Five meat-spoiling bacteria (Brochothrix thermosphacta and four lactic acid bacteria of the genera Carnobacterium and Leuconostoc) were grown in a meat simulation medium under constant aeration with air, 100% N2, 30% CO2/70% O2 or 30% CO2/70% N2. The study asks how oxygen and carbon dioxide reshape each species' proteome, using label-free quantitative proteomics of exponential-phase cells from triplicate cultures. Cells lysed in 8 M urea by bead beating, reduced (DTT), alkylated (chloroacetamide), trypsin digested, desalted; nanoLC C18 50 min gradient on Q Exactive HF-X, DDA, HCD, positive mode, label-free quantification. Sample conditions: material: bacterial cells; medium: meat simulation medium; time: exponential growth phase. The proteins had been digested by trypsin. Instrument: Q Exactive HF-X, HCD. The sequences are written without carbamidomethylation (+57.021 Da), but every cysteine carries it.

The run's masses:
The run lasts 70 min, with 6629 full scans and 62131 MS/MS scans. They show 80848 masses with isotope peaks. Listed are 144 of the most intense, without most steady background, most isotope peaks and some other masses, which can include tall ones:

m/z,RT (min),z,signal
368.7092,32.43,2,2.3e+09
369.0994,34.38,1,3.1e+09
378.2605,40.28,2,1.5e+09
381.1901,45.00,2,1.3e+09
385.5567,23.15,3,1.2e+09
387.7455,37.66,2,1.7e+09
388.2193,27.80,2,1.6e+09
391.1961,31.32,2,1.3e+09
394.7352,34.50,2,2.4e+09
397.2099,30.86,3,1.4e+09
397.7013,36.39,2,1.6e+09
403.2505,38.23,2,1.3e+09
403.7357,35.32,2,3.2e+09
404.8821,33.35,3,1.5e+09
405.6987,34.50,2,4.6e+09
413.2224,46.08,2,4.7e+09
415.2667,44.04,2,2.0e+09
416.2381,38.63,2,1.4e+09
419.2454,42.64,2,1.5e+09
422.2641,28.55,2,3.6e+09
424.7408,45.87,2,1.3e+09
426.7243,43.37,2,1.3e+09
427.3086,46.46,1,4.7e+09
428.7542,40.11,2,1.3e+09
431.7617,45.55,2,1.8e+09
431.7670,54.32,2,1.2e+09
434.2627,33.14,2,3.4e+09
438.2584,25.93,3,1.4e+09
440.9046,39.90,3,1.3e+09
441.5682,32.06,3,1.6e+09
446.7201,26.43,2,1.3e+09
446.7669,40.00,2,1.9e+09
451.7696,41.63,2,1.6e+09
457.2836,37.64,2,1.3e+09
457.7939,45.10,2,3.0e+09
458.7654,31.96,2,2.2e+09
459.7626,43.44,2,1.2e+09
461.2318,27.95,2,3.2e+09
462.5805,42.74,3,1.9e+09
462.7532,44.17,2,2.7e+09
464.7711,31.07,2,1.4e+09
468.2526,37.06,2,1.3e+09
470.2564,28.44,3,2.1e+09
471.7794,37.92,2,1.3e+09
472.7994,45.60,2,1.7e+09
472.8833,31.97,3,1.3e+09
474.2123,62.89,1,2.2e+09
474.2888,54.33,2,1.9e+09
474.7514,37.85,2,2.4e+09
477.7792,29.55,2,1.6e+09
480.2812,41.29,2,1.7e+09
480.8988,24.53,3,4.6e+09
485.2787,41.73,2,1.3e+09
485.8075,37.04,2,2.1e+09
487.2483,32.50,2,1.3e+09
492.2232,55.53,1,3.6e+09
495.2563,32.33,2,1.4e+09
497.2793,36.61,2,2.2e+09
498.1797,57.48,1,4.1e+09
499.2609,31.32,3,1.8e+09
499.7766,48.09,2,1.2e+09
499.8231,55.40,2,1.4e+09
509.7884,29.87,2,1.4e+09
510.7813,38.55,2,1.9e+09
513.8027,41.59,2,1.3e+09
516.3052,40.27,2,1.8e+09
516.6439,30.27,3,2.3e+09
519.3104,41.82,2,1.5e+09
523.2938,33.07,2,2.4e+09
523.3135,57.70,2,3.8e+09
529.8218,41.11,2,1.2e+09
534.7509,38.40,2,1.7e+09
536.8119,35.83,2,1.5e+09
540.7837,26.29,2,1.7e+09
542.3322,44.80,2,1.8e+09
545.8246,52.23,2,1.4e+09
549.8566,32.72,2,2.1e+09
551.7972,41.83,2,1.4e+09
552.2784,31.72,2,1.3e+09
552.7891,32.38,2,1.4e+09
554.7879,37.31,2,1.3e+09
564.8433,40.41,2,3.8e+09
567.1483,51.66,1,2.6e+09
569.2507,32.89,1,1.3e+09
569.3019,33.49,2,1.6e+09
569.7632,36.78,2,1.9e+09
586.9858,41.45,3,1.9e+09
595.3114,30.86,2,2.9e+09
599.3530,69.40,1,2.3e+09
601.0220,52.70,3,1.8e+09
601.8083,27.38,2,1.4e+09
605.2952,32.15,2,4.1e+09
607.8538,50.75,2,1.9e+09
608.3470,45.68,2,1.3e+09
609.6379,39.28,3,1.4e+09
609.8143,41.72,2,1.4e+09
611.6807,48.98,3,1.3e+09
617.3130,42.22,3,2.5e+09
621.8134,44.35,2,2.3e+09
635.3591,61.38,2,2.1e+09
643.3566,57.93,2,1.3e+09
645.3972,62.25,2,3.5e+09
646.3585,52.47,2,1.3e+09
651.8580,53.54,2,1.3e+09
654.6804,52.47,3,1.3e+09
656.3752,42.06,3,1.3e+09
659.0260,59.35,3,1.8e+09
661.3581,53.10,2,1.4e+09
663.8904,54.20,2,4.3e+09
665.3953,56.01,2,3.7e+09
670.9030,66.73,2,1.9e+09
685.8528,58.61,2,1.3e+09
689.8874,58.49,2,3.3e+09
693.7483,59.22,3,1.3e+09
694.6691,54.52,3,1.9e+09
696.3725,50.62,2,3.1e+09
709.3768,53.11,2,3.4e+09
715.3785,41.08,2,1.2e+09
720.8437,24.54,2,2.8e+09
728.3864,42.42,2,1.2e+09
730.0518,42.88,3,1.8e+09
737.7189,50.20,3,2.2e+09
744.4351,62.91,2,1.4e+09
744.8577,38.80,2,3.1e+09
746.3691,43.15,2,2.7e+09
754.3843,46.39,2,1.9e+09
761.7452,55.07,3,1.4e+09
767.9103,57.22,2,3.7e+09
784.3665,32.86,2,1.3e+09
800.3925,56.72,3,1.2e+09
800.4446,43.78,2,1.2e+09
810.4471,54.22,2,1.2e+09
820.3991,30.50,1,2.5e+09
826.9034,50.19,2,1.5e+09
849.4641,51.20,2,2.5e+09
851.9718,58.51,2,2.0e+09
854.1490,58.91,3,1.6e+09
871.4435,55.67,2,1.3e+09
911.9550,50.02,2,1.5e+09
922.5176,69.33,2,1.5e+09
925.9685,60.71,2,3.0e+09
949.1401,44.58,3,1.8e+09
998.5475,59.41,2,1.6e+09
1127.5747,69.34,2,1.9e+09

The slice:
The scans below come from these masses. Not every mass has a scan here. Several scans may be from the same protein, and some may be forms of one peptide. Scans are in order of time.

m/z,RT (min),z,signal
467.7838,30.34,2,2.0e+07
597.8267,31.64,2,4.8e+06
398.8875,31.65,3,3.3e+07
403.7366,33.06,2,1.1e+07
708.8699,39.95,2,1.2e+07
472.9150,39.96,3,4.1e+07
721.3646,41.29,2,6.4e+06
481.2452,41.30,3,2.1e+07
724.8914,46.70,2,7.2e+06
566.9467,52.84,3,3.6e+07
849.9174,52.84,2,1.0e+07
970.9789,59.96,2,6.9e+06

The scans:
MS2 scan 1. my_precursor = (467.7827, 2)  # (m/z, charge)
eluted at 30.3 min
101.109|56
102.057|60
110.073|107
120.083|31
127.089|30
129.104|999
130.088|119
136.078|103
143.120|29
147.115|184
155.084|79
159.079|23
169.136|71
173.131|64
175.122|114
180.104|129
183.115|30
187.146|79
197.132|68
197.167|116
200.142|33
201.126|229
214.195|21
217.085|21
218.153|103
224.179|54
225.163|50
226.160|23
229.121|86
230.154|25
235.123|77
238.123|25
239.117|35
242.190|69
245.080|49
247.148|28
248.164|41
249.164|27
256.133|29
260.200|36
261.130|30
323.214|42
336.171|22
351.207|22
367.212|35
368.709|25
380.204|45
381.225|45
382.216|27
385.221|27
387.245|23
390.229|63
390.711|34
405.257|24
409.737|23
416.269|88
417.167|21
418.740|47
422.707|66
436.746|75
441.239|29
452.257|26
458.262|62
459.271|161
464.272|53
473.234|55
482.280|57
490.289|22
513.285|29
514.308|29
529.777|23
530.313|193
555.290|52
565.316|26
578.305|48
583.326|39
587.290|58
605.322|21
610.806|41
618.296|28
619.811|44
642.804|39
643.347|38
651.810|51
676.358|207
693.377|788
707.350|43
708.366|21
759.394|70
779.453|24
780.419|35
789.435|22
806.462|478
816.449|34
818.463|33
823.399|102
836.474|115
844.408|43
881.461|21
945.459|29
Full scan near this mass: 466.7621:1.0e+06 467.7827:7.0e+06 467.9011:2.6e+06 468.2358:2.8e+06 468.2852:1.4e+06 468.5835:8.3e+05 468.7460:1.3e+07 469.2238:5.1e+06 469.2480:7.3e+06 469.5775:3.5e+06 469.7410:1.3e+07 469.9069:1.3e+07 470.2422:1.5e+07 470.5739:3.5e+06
Match: KLYNGALR
P(correct): 99%
Also possible: none
Protein: Class I SAM-dependent RNA methyltransferase (RAK27_17705, A0AAW9JYW0)
Peak identities:
ion	m/z
a1	101.109
imm(Y)	136.078
y1	175.122
a2	214.195
b2-H2O	224.179
b2-NH3	225.163
b2	242.190
b3-H2O	387.245
b3	405.257
y4	416.269
precursor-NH3++	459.271
y5-NH3	513.285
y5	530.313
y6-NH3	676.358
y6	693.377
y7-NH3	789.435
y7	806.462
Probably mixed in: VEDLTHEGM[Oxidation]GVAK, 3+, precursor 467.90. Ions: y1 147.115, y2 218.153, b2 229.121, y6 578.305, y7 707.350, y8 844.408, y9 945.459

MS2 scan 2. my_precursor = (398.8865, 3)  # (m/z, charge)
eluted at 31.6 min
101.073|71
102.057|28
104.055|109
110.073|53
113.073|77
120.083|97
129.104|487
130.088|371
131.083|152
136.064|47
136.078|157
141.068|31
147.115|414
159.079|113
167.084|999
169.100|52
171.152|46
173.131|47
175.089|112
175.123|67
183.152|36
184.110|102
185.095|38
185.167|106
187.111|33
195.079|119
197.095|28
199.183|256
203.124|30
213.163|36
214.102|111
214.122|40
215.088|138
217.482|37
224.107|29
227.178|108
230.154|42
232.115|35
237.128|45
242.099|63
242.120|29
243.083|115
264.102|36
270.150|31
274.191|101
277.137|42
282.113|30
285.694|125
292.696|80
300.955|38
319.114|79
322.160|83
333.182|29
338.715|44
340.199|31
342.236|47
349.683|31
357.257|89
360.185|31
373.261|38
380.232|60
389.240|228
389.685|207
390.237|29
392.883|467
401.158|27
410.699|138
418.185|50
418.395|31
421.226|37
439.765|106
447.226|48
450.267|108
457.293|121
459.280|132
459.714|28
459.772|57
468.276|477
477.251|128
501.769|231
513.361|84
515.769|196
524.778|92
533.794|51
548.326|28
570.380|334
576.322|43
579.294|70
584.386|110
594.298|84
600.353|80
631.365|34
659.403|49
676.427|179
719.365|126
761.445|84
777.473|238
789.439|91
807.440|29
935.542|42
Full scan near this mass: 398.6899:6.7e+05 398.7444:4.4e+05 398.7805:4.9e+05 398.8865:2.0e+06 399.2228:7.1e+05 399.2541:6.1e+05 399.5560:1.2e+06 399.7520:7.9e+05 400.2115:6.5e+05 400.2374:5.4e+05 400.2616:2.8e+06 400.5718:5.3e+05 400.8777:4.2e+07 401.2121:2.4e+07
Match: QMGTTYRPLK
P(correct): 99%
Also possible: none
Protein: Class I SAM-dependent RNA methyltransferase (RAK27_17705, A0AAW9JYW0)
Peak identities:
ion	m/z
a1	101.073
imm(M)	104.055
y1-H2O	129.104
y1-NH3	130.088
imm(Y)	136.078
y1	147.115
a2	232.115
b2-H2O	242.099
b2-NH3	243.083
y5++	338.715
y3	357.257
y6-H2O++	380.232
y6++	389.240
precursor-H2O+++	392.883
b4-NH3	401.158
b7-H2O++	410.699
b4	418.185
TYR internal	421.226
y7++	439.765
b8-NH3++	459.714
y8++	468.276
y4	513.361
b9-H2O++	515.769
b9++	524.778
y9++	533.794
y5-NH3	659.403
y5	676.427
y6	777.473
y8	935.542

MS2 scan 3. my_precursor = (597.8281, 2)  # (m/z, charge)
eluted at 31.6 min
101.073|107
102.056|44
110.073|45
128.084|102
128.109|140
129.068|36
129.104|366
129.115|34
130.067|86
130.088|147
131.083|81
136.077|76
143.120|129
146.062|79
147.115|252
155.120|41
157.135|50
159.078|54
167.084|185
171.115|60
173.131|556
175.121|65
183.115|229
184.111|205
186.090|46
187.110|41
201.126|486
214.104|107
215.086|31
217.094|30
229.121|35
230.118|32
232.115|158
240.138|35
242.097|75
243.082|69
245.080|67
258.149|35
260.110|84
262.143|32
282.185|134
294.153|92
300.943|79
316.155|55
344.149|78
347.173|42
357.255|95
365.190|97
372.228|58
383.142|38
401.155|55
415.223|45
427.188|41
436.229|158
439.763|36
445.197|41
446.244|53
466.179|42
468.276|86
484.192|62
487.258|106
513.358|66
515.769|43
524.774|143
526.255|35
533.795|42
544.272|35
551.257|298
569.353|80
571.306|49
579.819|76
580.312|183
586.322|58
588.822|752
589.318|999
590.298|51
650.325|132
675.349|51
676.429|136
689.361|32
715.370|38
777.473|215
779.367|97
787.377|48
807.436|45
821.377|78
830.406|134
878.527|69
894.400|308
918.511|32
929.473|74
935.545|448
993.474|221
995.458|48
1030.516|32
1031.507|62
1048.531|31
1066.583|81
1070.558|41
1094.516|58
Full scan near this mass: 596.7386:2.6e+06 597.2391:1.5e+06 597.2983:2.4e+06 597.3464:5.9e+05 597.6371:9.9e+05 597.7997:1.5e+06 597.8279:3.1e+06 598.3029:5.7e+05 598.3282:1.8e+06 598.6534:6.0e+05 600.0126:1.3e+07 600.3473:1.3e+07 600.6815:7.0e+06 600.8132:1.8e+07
The same neutral mass as scan 2, at another charge and at about the same time. Recurring here: that scan's y3, y4, y5, y6, y7++, y8, y8++ and y9++.
Match: QMGTTYRPLK
P(correct): 99%
Also possible: none
Protein: Class I SAM-dependent RNA methyltransferase (RAK27_17705, A0AAW9JYW0)
Peak identities:
ion	m/z
a1	101.073
y1-H2O	129.104
imm(R)	129.115
y1-NH3	130.088
imm(Y)	136.077
y1	147.115
a2	232.115
b2-H2O	242.097
b2-NH3	243.082
b2	260.110
y3	357.255
b4-NH3	401.155
y7++	439.763
y8++	468.276
y4	513.358
b9-H2O++	515.769
b9++	524.774
y9++	533.795
precursor-H2O++	588.822
precursor-NH3++	589.318
y5	676.429
y6	777.473
b7-NH3	821.377
y7	878.527
y8-NH3	918.511
y8	935.545
b9-NH3	1031.507
b9	1048.531
y9	1066.583

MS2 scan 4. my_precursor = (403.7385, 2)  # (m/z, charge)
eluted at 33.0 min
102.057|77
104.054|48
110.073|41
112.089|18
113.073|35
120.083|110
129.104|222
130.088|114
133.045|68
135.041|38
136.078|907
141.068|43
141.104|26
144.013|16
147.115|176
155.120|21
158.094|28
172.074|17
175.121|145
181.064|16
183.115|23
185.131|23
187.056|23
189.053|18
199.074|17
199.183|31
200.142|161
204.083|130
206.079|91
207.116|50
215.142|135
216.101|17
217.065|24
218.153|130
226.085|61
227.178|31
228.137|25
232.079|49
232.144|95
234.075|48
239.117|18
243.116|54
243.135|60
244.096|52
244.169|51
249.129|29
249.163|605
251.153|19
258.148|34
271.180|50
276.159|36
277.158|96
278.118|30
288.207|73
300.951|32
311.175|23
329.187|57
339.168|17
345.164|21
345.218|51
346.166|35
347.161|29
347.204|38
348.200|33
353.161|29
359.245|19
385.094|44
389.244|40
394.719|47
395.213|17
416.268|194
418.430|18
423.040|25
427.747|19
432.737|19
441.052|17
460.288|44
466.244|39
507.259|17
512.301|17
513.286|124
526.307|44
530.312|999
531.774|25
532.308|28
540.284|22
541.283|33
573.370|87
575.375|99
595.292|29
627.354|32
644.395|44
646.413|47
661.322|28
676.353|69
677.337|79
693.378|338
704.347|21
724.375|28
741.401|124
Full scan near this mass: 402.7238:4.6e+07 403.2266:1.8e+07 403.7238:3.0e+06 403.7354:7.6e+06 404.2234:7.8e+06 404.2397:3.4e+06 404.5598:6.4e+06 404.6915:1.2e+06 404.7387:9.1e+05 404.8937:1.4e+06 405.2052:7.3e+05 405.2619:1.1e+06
Relative to scan 1, the neutral mass is about 128.09 Da lighter. Recurring here: that scan's y1, y4, y5 and y6.
Match: LYNGALR
P(correct): 90%
Also possible: none
Protein: Class I SAM-dependent RNA methyltransferase (RAK27_17705, A0AAW9JYW0)
Peak identities:
ion	m/z
imm(R-NH3)	112.089
imm(Y)	136.078
y1-NH3	158.094
NG internal	172.074
y1	175.121
AL internal	185.131
a2	249.163
y2-NH3	271.180
b2	277.158
YN internal	278.118
y2	288.207
y3	359.245
y4	416.268
y5-NH3	513.286
y5	530.312
y6-NH3	676.353
y6	693.378

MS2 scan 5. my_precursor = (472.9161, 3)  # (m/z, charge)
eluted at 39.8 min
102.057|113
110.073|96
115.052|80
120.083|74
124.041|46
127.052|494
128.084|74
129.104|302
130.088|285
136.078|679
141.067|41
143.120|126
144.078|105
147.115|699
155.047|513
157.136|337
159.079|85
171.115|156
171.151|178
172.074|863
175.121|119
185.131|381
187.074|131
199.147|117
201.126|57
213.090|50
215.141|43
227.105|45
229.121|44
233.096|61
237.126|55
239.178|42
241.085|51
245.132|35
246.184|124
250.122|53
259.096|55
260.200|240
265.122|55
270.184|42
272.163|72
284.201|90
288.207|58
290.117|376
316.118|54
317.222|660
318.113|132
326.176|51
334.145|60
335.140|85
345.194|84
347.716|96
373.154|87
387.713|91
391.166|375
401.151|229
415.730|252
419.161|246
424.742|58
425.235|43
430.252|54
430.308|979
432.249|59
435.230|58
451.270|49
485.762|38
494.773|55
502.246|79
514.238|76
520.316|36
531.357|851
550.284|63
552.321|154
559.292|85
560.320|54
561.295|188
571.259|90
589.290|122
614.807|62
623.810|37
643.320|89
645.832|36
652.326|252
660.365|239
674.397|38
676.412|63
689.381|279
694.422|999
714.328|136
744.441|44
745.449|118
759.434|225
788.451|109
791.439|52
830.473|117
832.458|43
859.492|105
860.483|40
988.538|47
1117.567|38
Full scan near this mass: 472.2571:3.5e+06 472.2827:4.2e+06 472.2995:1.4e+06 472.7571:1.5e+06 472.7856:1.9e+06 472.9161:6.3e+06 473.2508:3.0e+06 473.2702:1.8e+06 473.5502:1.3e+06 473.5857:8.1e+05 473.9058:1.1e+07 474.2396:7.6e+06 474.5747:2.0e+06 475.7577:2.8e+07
Match: LGEEEAVHTLYR
P(correct): 99%
Also possible: none
Protein: Class I SAM-dependent RNA methyltransferase (RAK27_17705, A0AAW9JYW0)
Peak identities:
ion	m/z
imm(E)	102.057
imm(H)	110.073
imm(Y)	136.078
a2	143.120
b2	171.115
y1	175.121
a3	272.163
y5++	345.194
y7++	430.252
y3	451.270
y8-H2O++	485.762
y8++	494.773
y9-H2O++	550.284
y4	552.321
y9++	559.292
y10-H2O++	614.807
y10++	623.810
y11-H2O++	643.320
y11++	652.326
y5	689.381
y6	788.451
y7	859.492
y8	988.538
y9	1117.567
Probably mixed in: LAVVEGDIK, 2+, precursor 472.28. Ions: y1 147.115, b2 185.131, y2 260.200, b3 284.201, y4 432.249, y5 561.295, y6 660.365, y7 759.434, y8 830.473

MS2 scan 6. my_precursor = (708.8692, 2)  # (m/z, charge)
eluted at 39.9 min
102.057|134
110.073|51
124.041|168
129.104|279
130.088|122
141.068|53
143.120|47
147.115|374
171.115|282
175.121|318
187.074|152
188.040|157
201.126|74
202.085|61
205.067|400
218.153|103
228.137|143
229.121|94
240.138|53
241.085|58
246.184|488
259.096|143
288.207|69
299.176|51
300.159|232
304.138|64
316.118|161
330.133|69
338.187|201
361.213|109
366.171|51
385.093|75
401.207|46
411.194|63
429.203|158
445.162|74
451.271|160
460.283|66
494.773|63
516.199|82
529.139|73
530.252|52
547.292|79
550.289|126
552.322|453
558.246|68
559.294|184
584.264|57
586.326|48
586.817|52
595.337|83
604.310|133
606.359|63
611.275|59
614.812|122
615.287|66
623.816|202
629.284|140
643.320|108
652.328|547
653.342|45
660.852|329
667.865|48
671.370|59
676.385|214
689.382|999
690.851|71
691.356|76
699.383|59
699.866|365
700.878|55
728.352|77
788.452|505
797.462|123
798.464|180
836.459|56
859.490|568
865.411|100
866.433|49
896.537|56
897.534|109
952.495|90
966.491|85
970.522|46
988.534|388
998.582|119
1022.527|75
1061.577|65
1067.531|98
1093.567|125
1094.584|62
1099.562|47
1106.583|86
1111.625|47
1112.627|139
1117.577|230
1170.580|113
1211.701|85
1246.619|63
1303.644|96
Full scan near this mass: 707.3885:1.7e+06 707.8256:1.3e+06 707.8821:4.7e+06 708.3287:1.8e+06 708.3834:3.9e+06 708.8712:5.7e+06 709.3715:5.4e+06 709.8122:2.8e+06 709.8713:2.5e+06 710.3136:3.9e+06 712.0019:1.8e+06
Same neutral mass as scan 5, in a different charge state and at about the same time. The peaks in common include that scan's y6, y7, y8, y8++, y9, y9++, y10++ and y11++.
Match: LGEEEAVHTLYR
P(correct): 99%
Also possible: none
Protein: Class I SAM-dependent RNA methyltransferase (RAK27_17705, A0AAW9JYW0)
Peak identities:
ion	m/z
imm(E)	102.057
imm(H)	110.073
a2	143.120
b2	171.115
y1	175.121
GE internal	187.074
EE-H2O internal	241.085
EE internal	259.096
b3	300.159
GEE internal	316.118
EEA internal	330.133
y2	338.187
a4	401.207
b4-H2O	411.194
b4	429.203
GEEE internal	445.162
y3	451.271
y8++	494.773
a5	530.252
y9-H2O++	550.289
y4	552.322
b5	558.246
y9++	559.294
b6-H2O	611.275
y10-H2O++	614.812
y10++	623.816
b6	629.284
y11-H2O++	643.320
y11++	652.328
y5-H2O	671.370
y5	689.382
precursor-H2O++	699.866
b7	728.352
y6	788.452
y7	859.490
b8	865.411
y8-H2O	970.522
y8	988.534
y9-H2O	1099.562
y9	1117.577
y10	1246.619
y11	1303.644
Probably mixed in: GM[Oxidation]VNTVSHLVDVK, 2+, precursor 707.88. Ions: y1 147.115, b2 205.067, y2 246.184, b3 304.138, y3 361.213, y4 460.283, y7 797.462, y8 896.537, y10 1111.625

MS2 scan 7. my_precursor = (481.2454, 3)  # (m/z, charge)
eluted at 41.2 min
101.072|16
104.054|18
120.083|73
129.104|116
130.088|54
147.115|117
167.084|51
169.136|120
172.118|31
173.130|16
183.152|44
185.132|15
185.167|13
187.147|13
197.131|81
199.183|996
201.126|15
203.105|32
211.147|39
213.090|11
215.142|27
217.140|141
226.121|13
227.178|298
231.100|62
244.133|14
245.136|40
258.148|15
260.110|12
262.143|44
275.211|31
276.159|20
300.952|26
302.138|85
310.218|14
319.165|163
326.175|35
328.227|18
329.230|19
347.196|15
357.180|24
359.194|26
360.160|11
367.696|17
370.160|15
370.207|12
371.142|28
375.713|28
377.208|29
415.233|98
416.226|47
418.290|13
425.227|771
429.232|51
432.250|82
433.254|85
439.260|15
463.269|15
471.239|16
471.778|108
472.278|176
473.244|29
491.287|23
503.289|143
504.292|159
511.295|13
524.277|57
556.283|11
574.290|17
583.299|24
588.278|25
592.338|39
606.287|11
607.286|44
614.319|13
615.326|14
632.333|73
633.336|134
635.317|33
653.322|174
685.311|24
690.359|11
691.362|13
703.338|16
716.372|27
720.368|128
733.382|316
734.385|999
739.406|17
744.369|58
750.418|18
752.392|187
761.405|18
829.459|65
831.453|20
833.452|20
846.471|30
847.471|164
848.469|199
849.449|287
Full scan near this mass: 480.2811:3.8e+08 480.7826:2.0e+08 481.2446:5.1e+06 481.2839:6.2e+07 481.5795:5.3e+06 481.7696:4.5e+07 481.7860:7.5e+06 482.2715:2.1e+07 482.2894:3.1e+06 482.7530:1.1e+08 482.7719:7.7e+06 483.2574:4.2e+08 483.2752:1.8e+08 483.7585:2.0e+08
Match: QMQLSDFTTDKK
P(correct): 90%
Also possible: none
Protein: Class I SAM-dependent RNA methyltransferase (RAK27_17705, A0AAW9JYW0)
Peak identities:
ion	m/z
a1	101.072
imm(M)	104.054
imm(F)	120.083
y1-H2O	129.104
y1-NH3	130.088
y1	147.115
b2	260.110
y2	275.211
b3-H2O	370.160
y6++	370.207
b3-NH3	371.142
y8++	471.239
y4	491.287
y10-NH3++	583.299
y5	592.338
b6-H2O	685.311
y6	739.406
Probably mixed in: LLTEALGDK, 2+, precursor 480.28. Ions: b2 227.178, y2 262.143, y3 319.165, b3 328.227, y4 432.250, y5 503.289, y6 632.333, y7 733.382, y8 846.471

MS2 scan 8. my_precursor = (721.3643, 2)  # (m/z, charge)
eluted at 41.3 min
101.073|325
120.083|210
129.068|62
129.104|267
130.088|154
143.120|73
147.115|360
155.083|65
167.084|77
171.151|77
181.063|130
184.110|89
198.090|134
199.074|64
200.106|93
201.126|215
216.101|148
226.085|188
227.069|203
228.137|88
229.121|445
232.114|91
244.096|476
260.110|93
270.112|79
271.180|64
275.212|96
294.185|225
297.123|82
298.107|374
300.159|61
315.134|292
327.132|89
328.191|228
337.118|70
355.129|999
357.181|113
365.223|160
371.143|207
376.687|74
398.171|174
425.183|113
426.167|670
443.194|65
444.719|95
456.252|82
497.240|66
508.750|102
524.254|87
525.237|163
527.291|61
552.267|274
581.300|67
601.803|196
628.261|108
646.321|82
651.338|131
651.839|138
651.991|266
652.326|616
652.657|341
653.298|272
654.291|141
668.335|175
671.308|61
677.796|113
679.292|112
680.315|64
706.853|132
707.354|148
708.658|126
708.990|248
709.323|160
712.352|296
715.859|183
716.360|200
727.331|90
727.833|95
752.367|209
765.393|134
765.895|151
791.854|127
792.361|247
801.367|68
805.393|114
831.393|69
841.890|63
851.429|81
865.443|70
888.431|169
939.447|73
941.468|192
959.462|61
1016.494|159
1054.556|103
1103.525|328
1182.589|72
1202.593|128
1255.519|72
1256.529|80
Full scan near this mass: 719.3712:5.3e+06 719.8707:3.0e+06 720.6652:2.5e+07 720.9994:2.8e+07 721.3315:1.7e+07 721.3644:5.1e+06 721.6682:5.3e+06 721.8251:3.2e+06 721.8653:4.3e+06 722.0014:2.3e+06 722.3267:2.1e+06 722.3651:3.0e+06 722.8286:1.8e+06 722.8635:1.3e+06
The same neutral mass as scan 7, at another charge and at about the same time. Shared peaks include scan 7's b2, y1 and y2.
Match: QMQLSDFTTDKK
P(correct): 90%
Also possible: none
Protein: Class I SAM-dependent RNA methyltransferase (RAK27_17705, A0AAW9JYW0)
Peak identities:
ion	m/z
a1	101.073
imm(F)	120.083
y1-H2O	129.104
y1-NH3	130.088
y1	147.115
a2	232.114
b2	260.110
y2	275.212
b3-NH3	371.143
precursor-H2O++	712.352
y8	941.468
y9	1054.556

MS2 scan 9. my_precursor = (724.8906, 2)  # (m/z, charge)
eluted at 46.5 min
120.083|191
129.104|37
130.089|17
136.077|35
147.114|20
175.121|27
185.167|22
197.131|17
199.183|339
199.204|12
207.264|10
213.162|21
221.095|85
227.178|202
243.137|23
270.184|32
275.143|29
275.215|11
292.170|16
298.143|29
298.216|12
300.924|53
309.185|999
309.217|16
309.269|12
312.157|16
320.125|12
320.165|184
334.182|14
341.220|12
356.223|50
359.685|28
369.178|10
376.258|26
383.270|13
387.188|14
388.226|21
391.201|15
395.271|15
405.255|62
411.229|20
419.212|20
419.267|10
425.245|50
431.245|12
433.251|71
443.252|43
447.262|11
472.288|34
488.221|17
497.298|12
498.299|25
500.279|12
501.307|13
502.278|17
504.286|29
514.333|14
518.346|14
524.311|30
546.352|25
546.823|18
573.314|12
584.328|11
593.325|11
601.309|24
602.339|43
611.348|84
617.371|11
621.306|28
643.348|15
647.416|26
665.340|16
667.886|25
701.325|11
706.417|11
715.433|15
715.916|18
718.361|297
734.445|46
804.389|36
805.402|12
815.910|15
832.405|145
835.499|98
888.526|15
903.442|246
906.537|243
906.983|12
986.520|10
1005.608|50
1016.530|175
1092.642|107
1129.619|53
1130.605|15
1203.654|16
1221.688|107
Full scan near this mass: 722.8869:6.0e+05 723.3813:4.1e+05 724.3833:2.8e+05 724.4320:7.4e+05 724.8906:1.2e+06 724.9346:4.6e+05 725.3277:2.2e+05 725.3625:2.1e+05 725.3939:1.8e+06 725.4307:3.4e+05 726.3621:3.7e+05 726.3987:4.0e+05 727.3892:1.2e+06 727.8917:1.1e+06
Match: YGVIIANPPYGER
P(correct): 99%
Also possible: none
Protein: Class I SAM-dependent RNA methyltransferase (RAK27_17705, A0AAW9JYW0)
Peak identities:
ion	m/z
imm(Y)	136.077
y1	175.121
b2	221.095
GVI internal	270.184
a3	292.170
IIA internal	298.216
b3	320.165
y6++	359.685
GVII internal	383.270
a4	405.255
b4	433.251
b6	617.371
y5	621.306
y6	718.361
y7	832.405
y8	903.442
y9	1016.530
y10	1129.619

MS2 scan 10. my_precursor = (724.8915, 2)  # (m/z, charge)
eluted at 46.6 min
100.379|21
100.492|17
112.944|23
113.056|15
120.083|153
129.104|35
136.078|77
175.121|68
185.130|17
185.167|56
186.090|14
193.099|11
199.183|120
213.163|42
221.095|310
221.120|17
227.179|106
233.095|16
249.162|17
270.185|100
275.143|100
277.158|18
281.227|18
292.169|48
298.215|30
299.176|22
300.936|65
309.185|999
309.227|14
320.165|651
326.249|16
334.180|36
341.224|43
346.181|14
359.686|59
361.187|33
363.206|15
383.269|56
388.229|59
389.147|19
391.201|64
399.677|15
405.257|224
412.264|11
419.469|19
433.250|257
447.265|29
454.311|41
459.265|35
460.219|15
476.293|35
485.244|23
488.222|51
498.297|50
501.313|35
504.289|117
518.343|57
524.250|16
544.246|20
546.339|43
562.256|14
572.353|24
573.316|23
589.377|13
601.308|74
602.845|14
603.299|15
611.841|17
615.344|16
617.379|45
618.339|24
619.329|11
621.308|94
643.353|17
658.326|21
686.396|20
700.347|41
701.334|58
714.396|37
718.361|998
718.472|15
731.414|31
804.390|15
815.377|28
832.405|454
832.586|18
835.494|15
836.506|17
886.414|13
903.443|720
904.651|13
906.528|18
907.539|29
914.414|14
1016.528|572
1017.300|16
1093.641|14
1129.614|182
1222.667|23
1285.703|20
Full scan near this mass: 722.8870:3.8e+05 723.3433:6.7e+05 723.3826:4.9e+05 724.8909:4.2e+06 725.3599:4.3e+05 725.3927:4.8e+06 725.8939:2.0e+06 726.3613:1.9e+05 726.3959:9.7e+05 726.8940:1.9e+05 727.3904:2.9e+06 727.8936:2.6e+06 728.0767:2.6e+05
The same precursor as scan 9 and at about the same time. The peaks in common include scan 9's y1, y5, y6, y6++, y7, y8, y9 and y10.
Match: YGVIIANPPYGER
P(correct): 99%
Also possible: none
Protein: Class I SAM-dependent RNA methyltransferase (RAK27_17705, A0AAW9JYW0)
Peak identities:
ion	m/z
imm(Y)	136.078
y1	175.121
IA internal	185.130
VI-CO internal	185.167
AN internal	186.090
a2	193.099
II-CO internal	199.183
VI internal	213.163
b2	221.095
II internal	227.179
GVI internal	270.185
a3	292.169
IIA internal	298.215
IAN internal	299.176
b3	320.165
VII internal	326.249
y6++	359.686
y3	361.187
GVII internal	383.269
a4	405.257
IIAN internal	412.264
b4	433.250
a5	518.343
y4	524.250
PPYGE internal	544.246
b5	546.339
a6	589.377
y5-H2O	603.299
b6	617.379
y5	621.308
y12++	643.353
y6-H2O	700.347
y6-NH3	701.334
b7-NH3	714.396
y6	718.361
b7	731.414
y7-NH3	815.377
y7	832.405
y8-NH3	886.414
y8	903.443
y9	1016.528
y10	1129.614
y12	1285.703

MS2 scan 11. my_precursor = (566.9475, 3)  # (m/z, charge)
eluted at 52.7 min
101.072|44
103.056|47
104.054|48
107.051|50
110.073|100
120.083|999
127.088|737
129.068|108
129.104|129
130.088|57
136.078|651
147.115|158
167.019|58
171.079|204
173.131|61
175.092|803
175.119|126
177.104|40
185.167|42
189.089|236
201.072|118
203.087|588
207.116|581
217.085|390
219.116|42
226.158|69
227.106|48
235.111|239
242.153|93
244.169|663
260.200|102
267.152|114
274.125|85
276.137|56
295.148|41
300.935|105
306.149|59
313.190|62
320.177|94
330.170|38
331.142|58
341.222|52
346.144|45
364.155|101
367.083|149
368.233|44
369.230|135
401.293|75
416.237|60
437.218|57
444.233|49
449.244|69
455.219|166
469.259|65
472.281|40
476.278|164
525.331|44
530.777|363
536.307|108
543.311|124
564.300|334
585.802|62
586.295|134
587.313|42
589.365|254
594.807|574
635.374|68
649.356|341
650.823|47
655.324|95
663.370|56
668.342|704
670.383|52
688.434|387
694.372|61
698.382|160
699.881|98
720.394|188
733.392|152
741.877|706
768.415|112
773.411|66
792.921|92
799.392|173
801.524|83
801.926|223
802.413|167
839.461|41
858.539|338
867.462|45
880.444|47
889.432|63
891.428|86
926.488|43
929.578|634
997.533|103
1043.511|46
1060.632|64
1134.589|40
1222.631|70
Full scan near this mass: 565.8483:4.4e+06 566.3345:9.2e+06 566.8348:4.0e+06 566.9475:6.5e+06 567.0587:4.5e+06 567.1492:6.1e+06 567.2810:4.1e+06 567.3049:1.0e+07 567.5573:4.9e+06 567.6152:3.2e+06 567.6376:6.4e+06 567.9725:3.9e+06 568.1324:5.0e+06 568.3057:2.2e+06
Match: TDFFQYWGERPPR
P(correct): 99%
Also possible: none
Protein: Class I SAM-dependent RNA methyltransferase (RAK27_17705, A0AAW9JYW0)
Peak identities:
ion	m/z
imm(Q)	101.072
imm(F)	120.083
imm(Y)	136.078
y1	175.119
a2	189.089
b2	217.085
b3-H2O	346.144
b3	364.155
y3	369.230
y7++	449.244
y4	525.331
y8++	530.777
y9-H2O++	585.802
y9-NH3++	586.295
y9++	594.807
y10++	668.342
y6-NH3	694.372
y11++	741.877
y12++	799.392
y8-NH3	1043.511
Probably mixed in: AMAGLVISEIK, 2+, precursor 566.33. Ions: y1 147.115, b2 203.087, y2 260.200, b3 274.125, b5 444.233, y4 476.278, y5 589.365, y6 688.434, y7 801.524, y8 858.539, y9 929.578

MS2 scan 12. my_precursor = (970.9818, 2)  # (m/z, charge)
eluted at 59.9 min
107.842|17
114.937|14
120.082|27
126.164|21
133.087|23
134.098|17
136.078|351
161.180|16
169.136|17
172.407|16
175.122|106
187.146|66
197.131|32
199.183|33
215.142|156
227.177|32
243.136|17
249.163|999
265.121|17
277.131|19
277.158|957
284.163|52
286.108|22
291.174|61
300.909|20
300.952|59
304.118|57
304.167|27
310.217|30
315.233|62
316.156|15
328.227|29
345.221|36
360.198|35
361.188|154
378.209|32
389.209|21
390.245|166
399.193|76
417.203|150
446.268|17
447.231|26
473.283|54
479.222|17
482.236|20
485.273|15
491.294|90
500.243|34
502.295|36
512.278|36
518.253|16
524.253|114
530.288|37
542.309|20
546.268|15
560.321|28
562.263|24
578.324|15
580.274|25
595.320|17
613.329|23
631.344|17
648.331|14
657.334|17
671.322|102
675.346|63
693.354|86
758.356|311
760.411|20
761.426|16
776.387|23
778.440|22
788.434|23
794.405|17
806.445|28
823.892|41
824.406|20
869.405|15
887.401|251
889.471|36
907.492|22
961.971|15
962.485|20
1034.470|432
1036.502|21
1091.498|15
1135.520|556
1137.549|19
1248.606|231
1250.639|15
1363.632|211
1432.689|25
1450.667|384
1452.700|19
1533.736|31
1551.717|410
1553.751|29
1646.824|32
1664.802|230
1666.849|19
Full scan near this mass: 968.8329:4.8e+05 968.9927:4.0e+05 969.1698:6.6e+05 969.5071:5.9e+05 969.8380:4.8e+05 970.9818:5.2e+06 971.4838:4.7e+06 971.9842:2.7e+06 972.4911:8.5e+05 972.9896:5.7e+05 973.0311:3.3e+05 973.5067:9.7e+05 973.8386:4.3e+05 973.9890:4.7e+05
Match: YILTSDLTFESFYGER
P(correct): 99%
Also possible: none
Protein: Class I SAM-dependent RNA methyltransferase (RAK27_17705, A0AAW9JYW0)
Peak identities:
ion	m/z
imm(F)	120.082
imm(Y)	136.078
y1	175.122
LT-CO internal	187.146
LT-H2O internal	197.131
IL-CO internal	199.183
LT internal	215.142
IL internal	227.177
a2	249.163
b2	277.158
TSD-H2O internal	286.108
TSD internal	304.118
y2	304.167
ILT-H2O internal	310.217
SDL internal	316.156
ILT internal	328.227
y3	361.188
b3	390.245
LTSD internal	417.203
b4-H2O	473.283
b4	491.294
y4	524.253
b5-H2O	560.321
b5	578.324
y5	671.322
b6-H2O	675.346
b6	693.354
y6	758.356
a7	778.440
b7-H2O	788.434
b7	806.445
y14-H2O++	823.892
y7	887.401
b8-H2O	889.471
b8	907.492
precursor-H2O++	961.971
y8	1034.470
y9	1135.520
y10	1248.606
y11	1363.632
y12	1450.667
y13	1551.717
y14	1664.802

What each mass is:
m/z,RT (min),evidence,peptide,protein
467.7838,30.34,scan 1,KLYNGALR,Class I SAM-dependent RNA methyltransferase (A0AAW9JYW0)
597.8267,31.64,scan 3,QMGTTYRPLK,Class I SAM-dependent RNA methyltransferase (A0AAW9JYW0)
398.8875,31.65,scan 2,QMGTTYRPLK,Class I SAM-dependent RNA methyltransferase (A0AAW9JYW0)
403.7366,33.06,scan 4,LYNGALR,Class I SAM-dependent RNA methyltransferase (A0AAW9JYW0)
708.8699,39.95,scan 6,LGEEEAVHTLYR,Class I SAM-dependent RNA methyltransferase (A0AAW9JYW0)
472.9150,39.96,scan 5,LGEEEAVHTLYR,Class I SAM-dependent RNA methyltransferase (A0AAW9JYW0)
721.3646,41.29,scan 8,QMQLSDFTTDKK,Class I SAM-dependent RNA methyltransferase (A0AAW9JYW0)
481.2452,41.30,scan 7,QMQLSDFTTDKK,Class I SAM-dependent RNA methyltransferase (A0AAW9JYW0)
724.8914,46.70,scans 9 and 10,YGVIIANPPYGER,Class I SAM-dependent RNA methyltransferase (A0AAW9JYW0)
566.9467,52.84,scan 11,TDFFQYWGERPPR,Class I SAM-dependent RNA methyltransferase (A0AAW9JYW0)
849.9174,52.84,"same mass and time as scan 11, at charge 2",TDFFQYWGERPPR,Class I SAM-dependent RNA methyltransferase (A0AAW9JYW0)
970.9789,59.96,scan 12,YILTSDLTFESFYGER,Class I SAM-dependent RNA methyltransferase (A0AAW9JYW0)

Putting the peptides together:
- Scans 1, 2, 3, 4, 5, 6, 7, 8, 9, 10, 11 and 12: 8 peptides of Class I SAM-dependent RNA methyltransferase (RAK27_17705, A0AAW9JYW0). These scans cover residues 285-331, 336-351 and 357-377 of its 384 residues.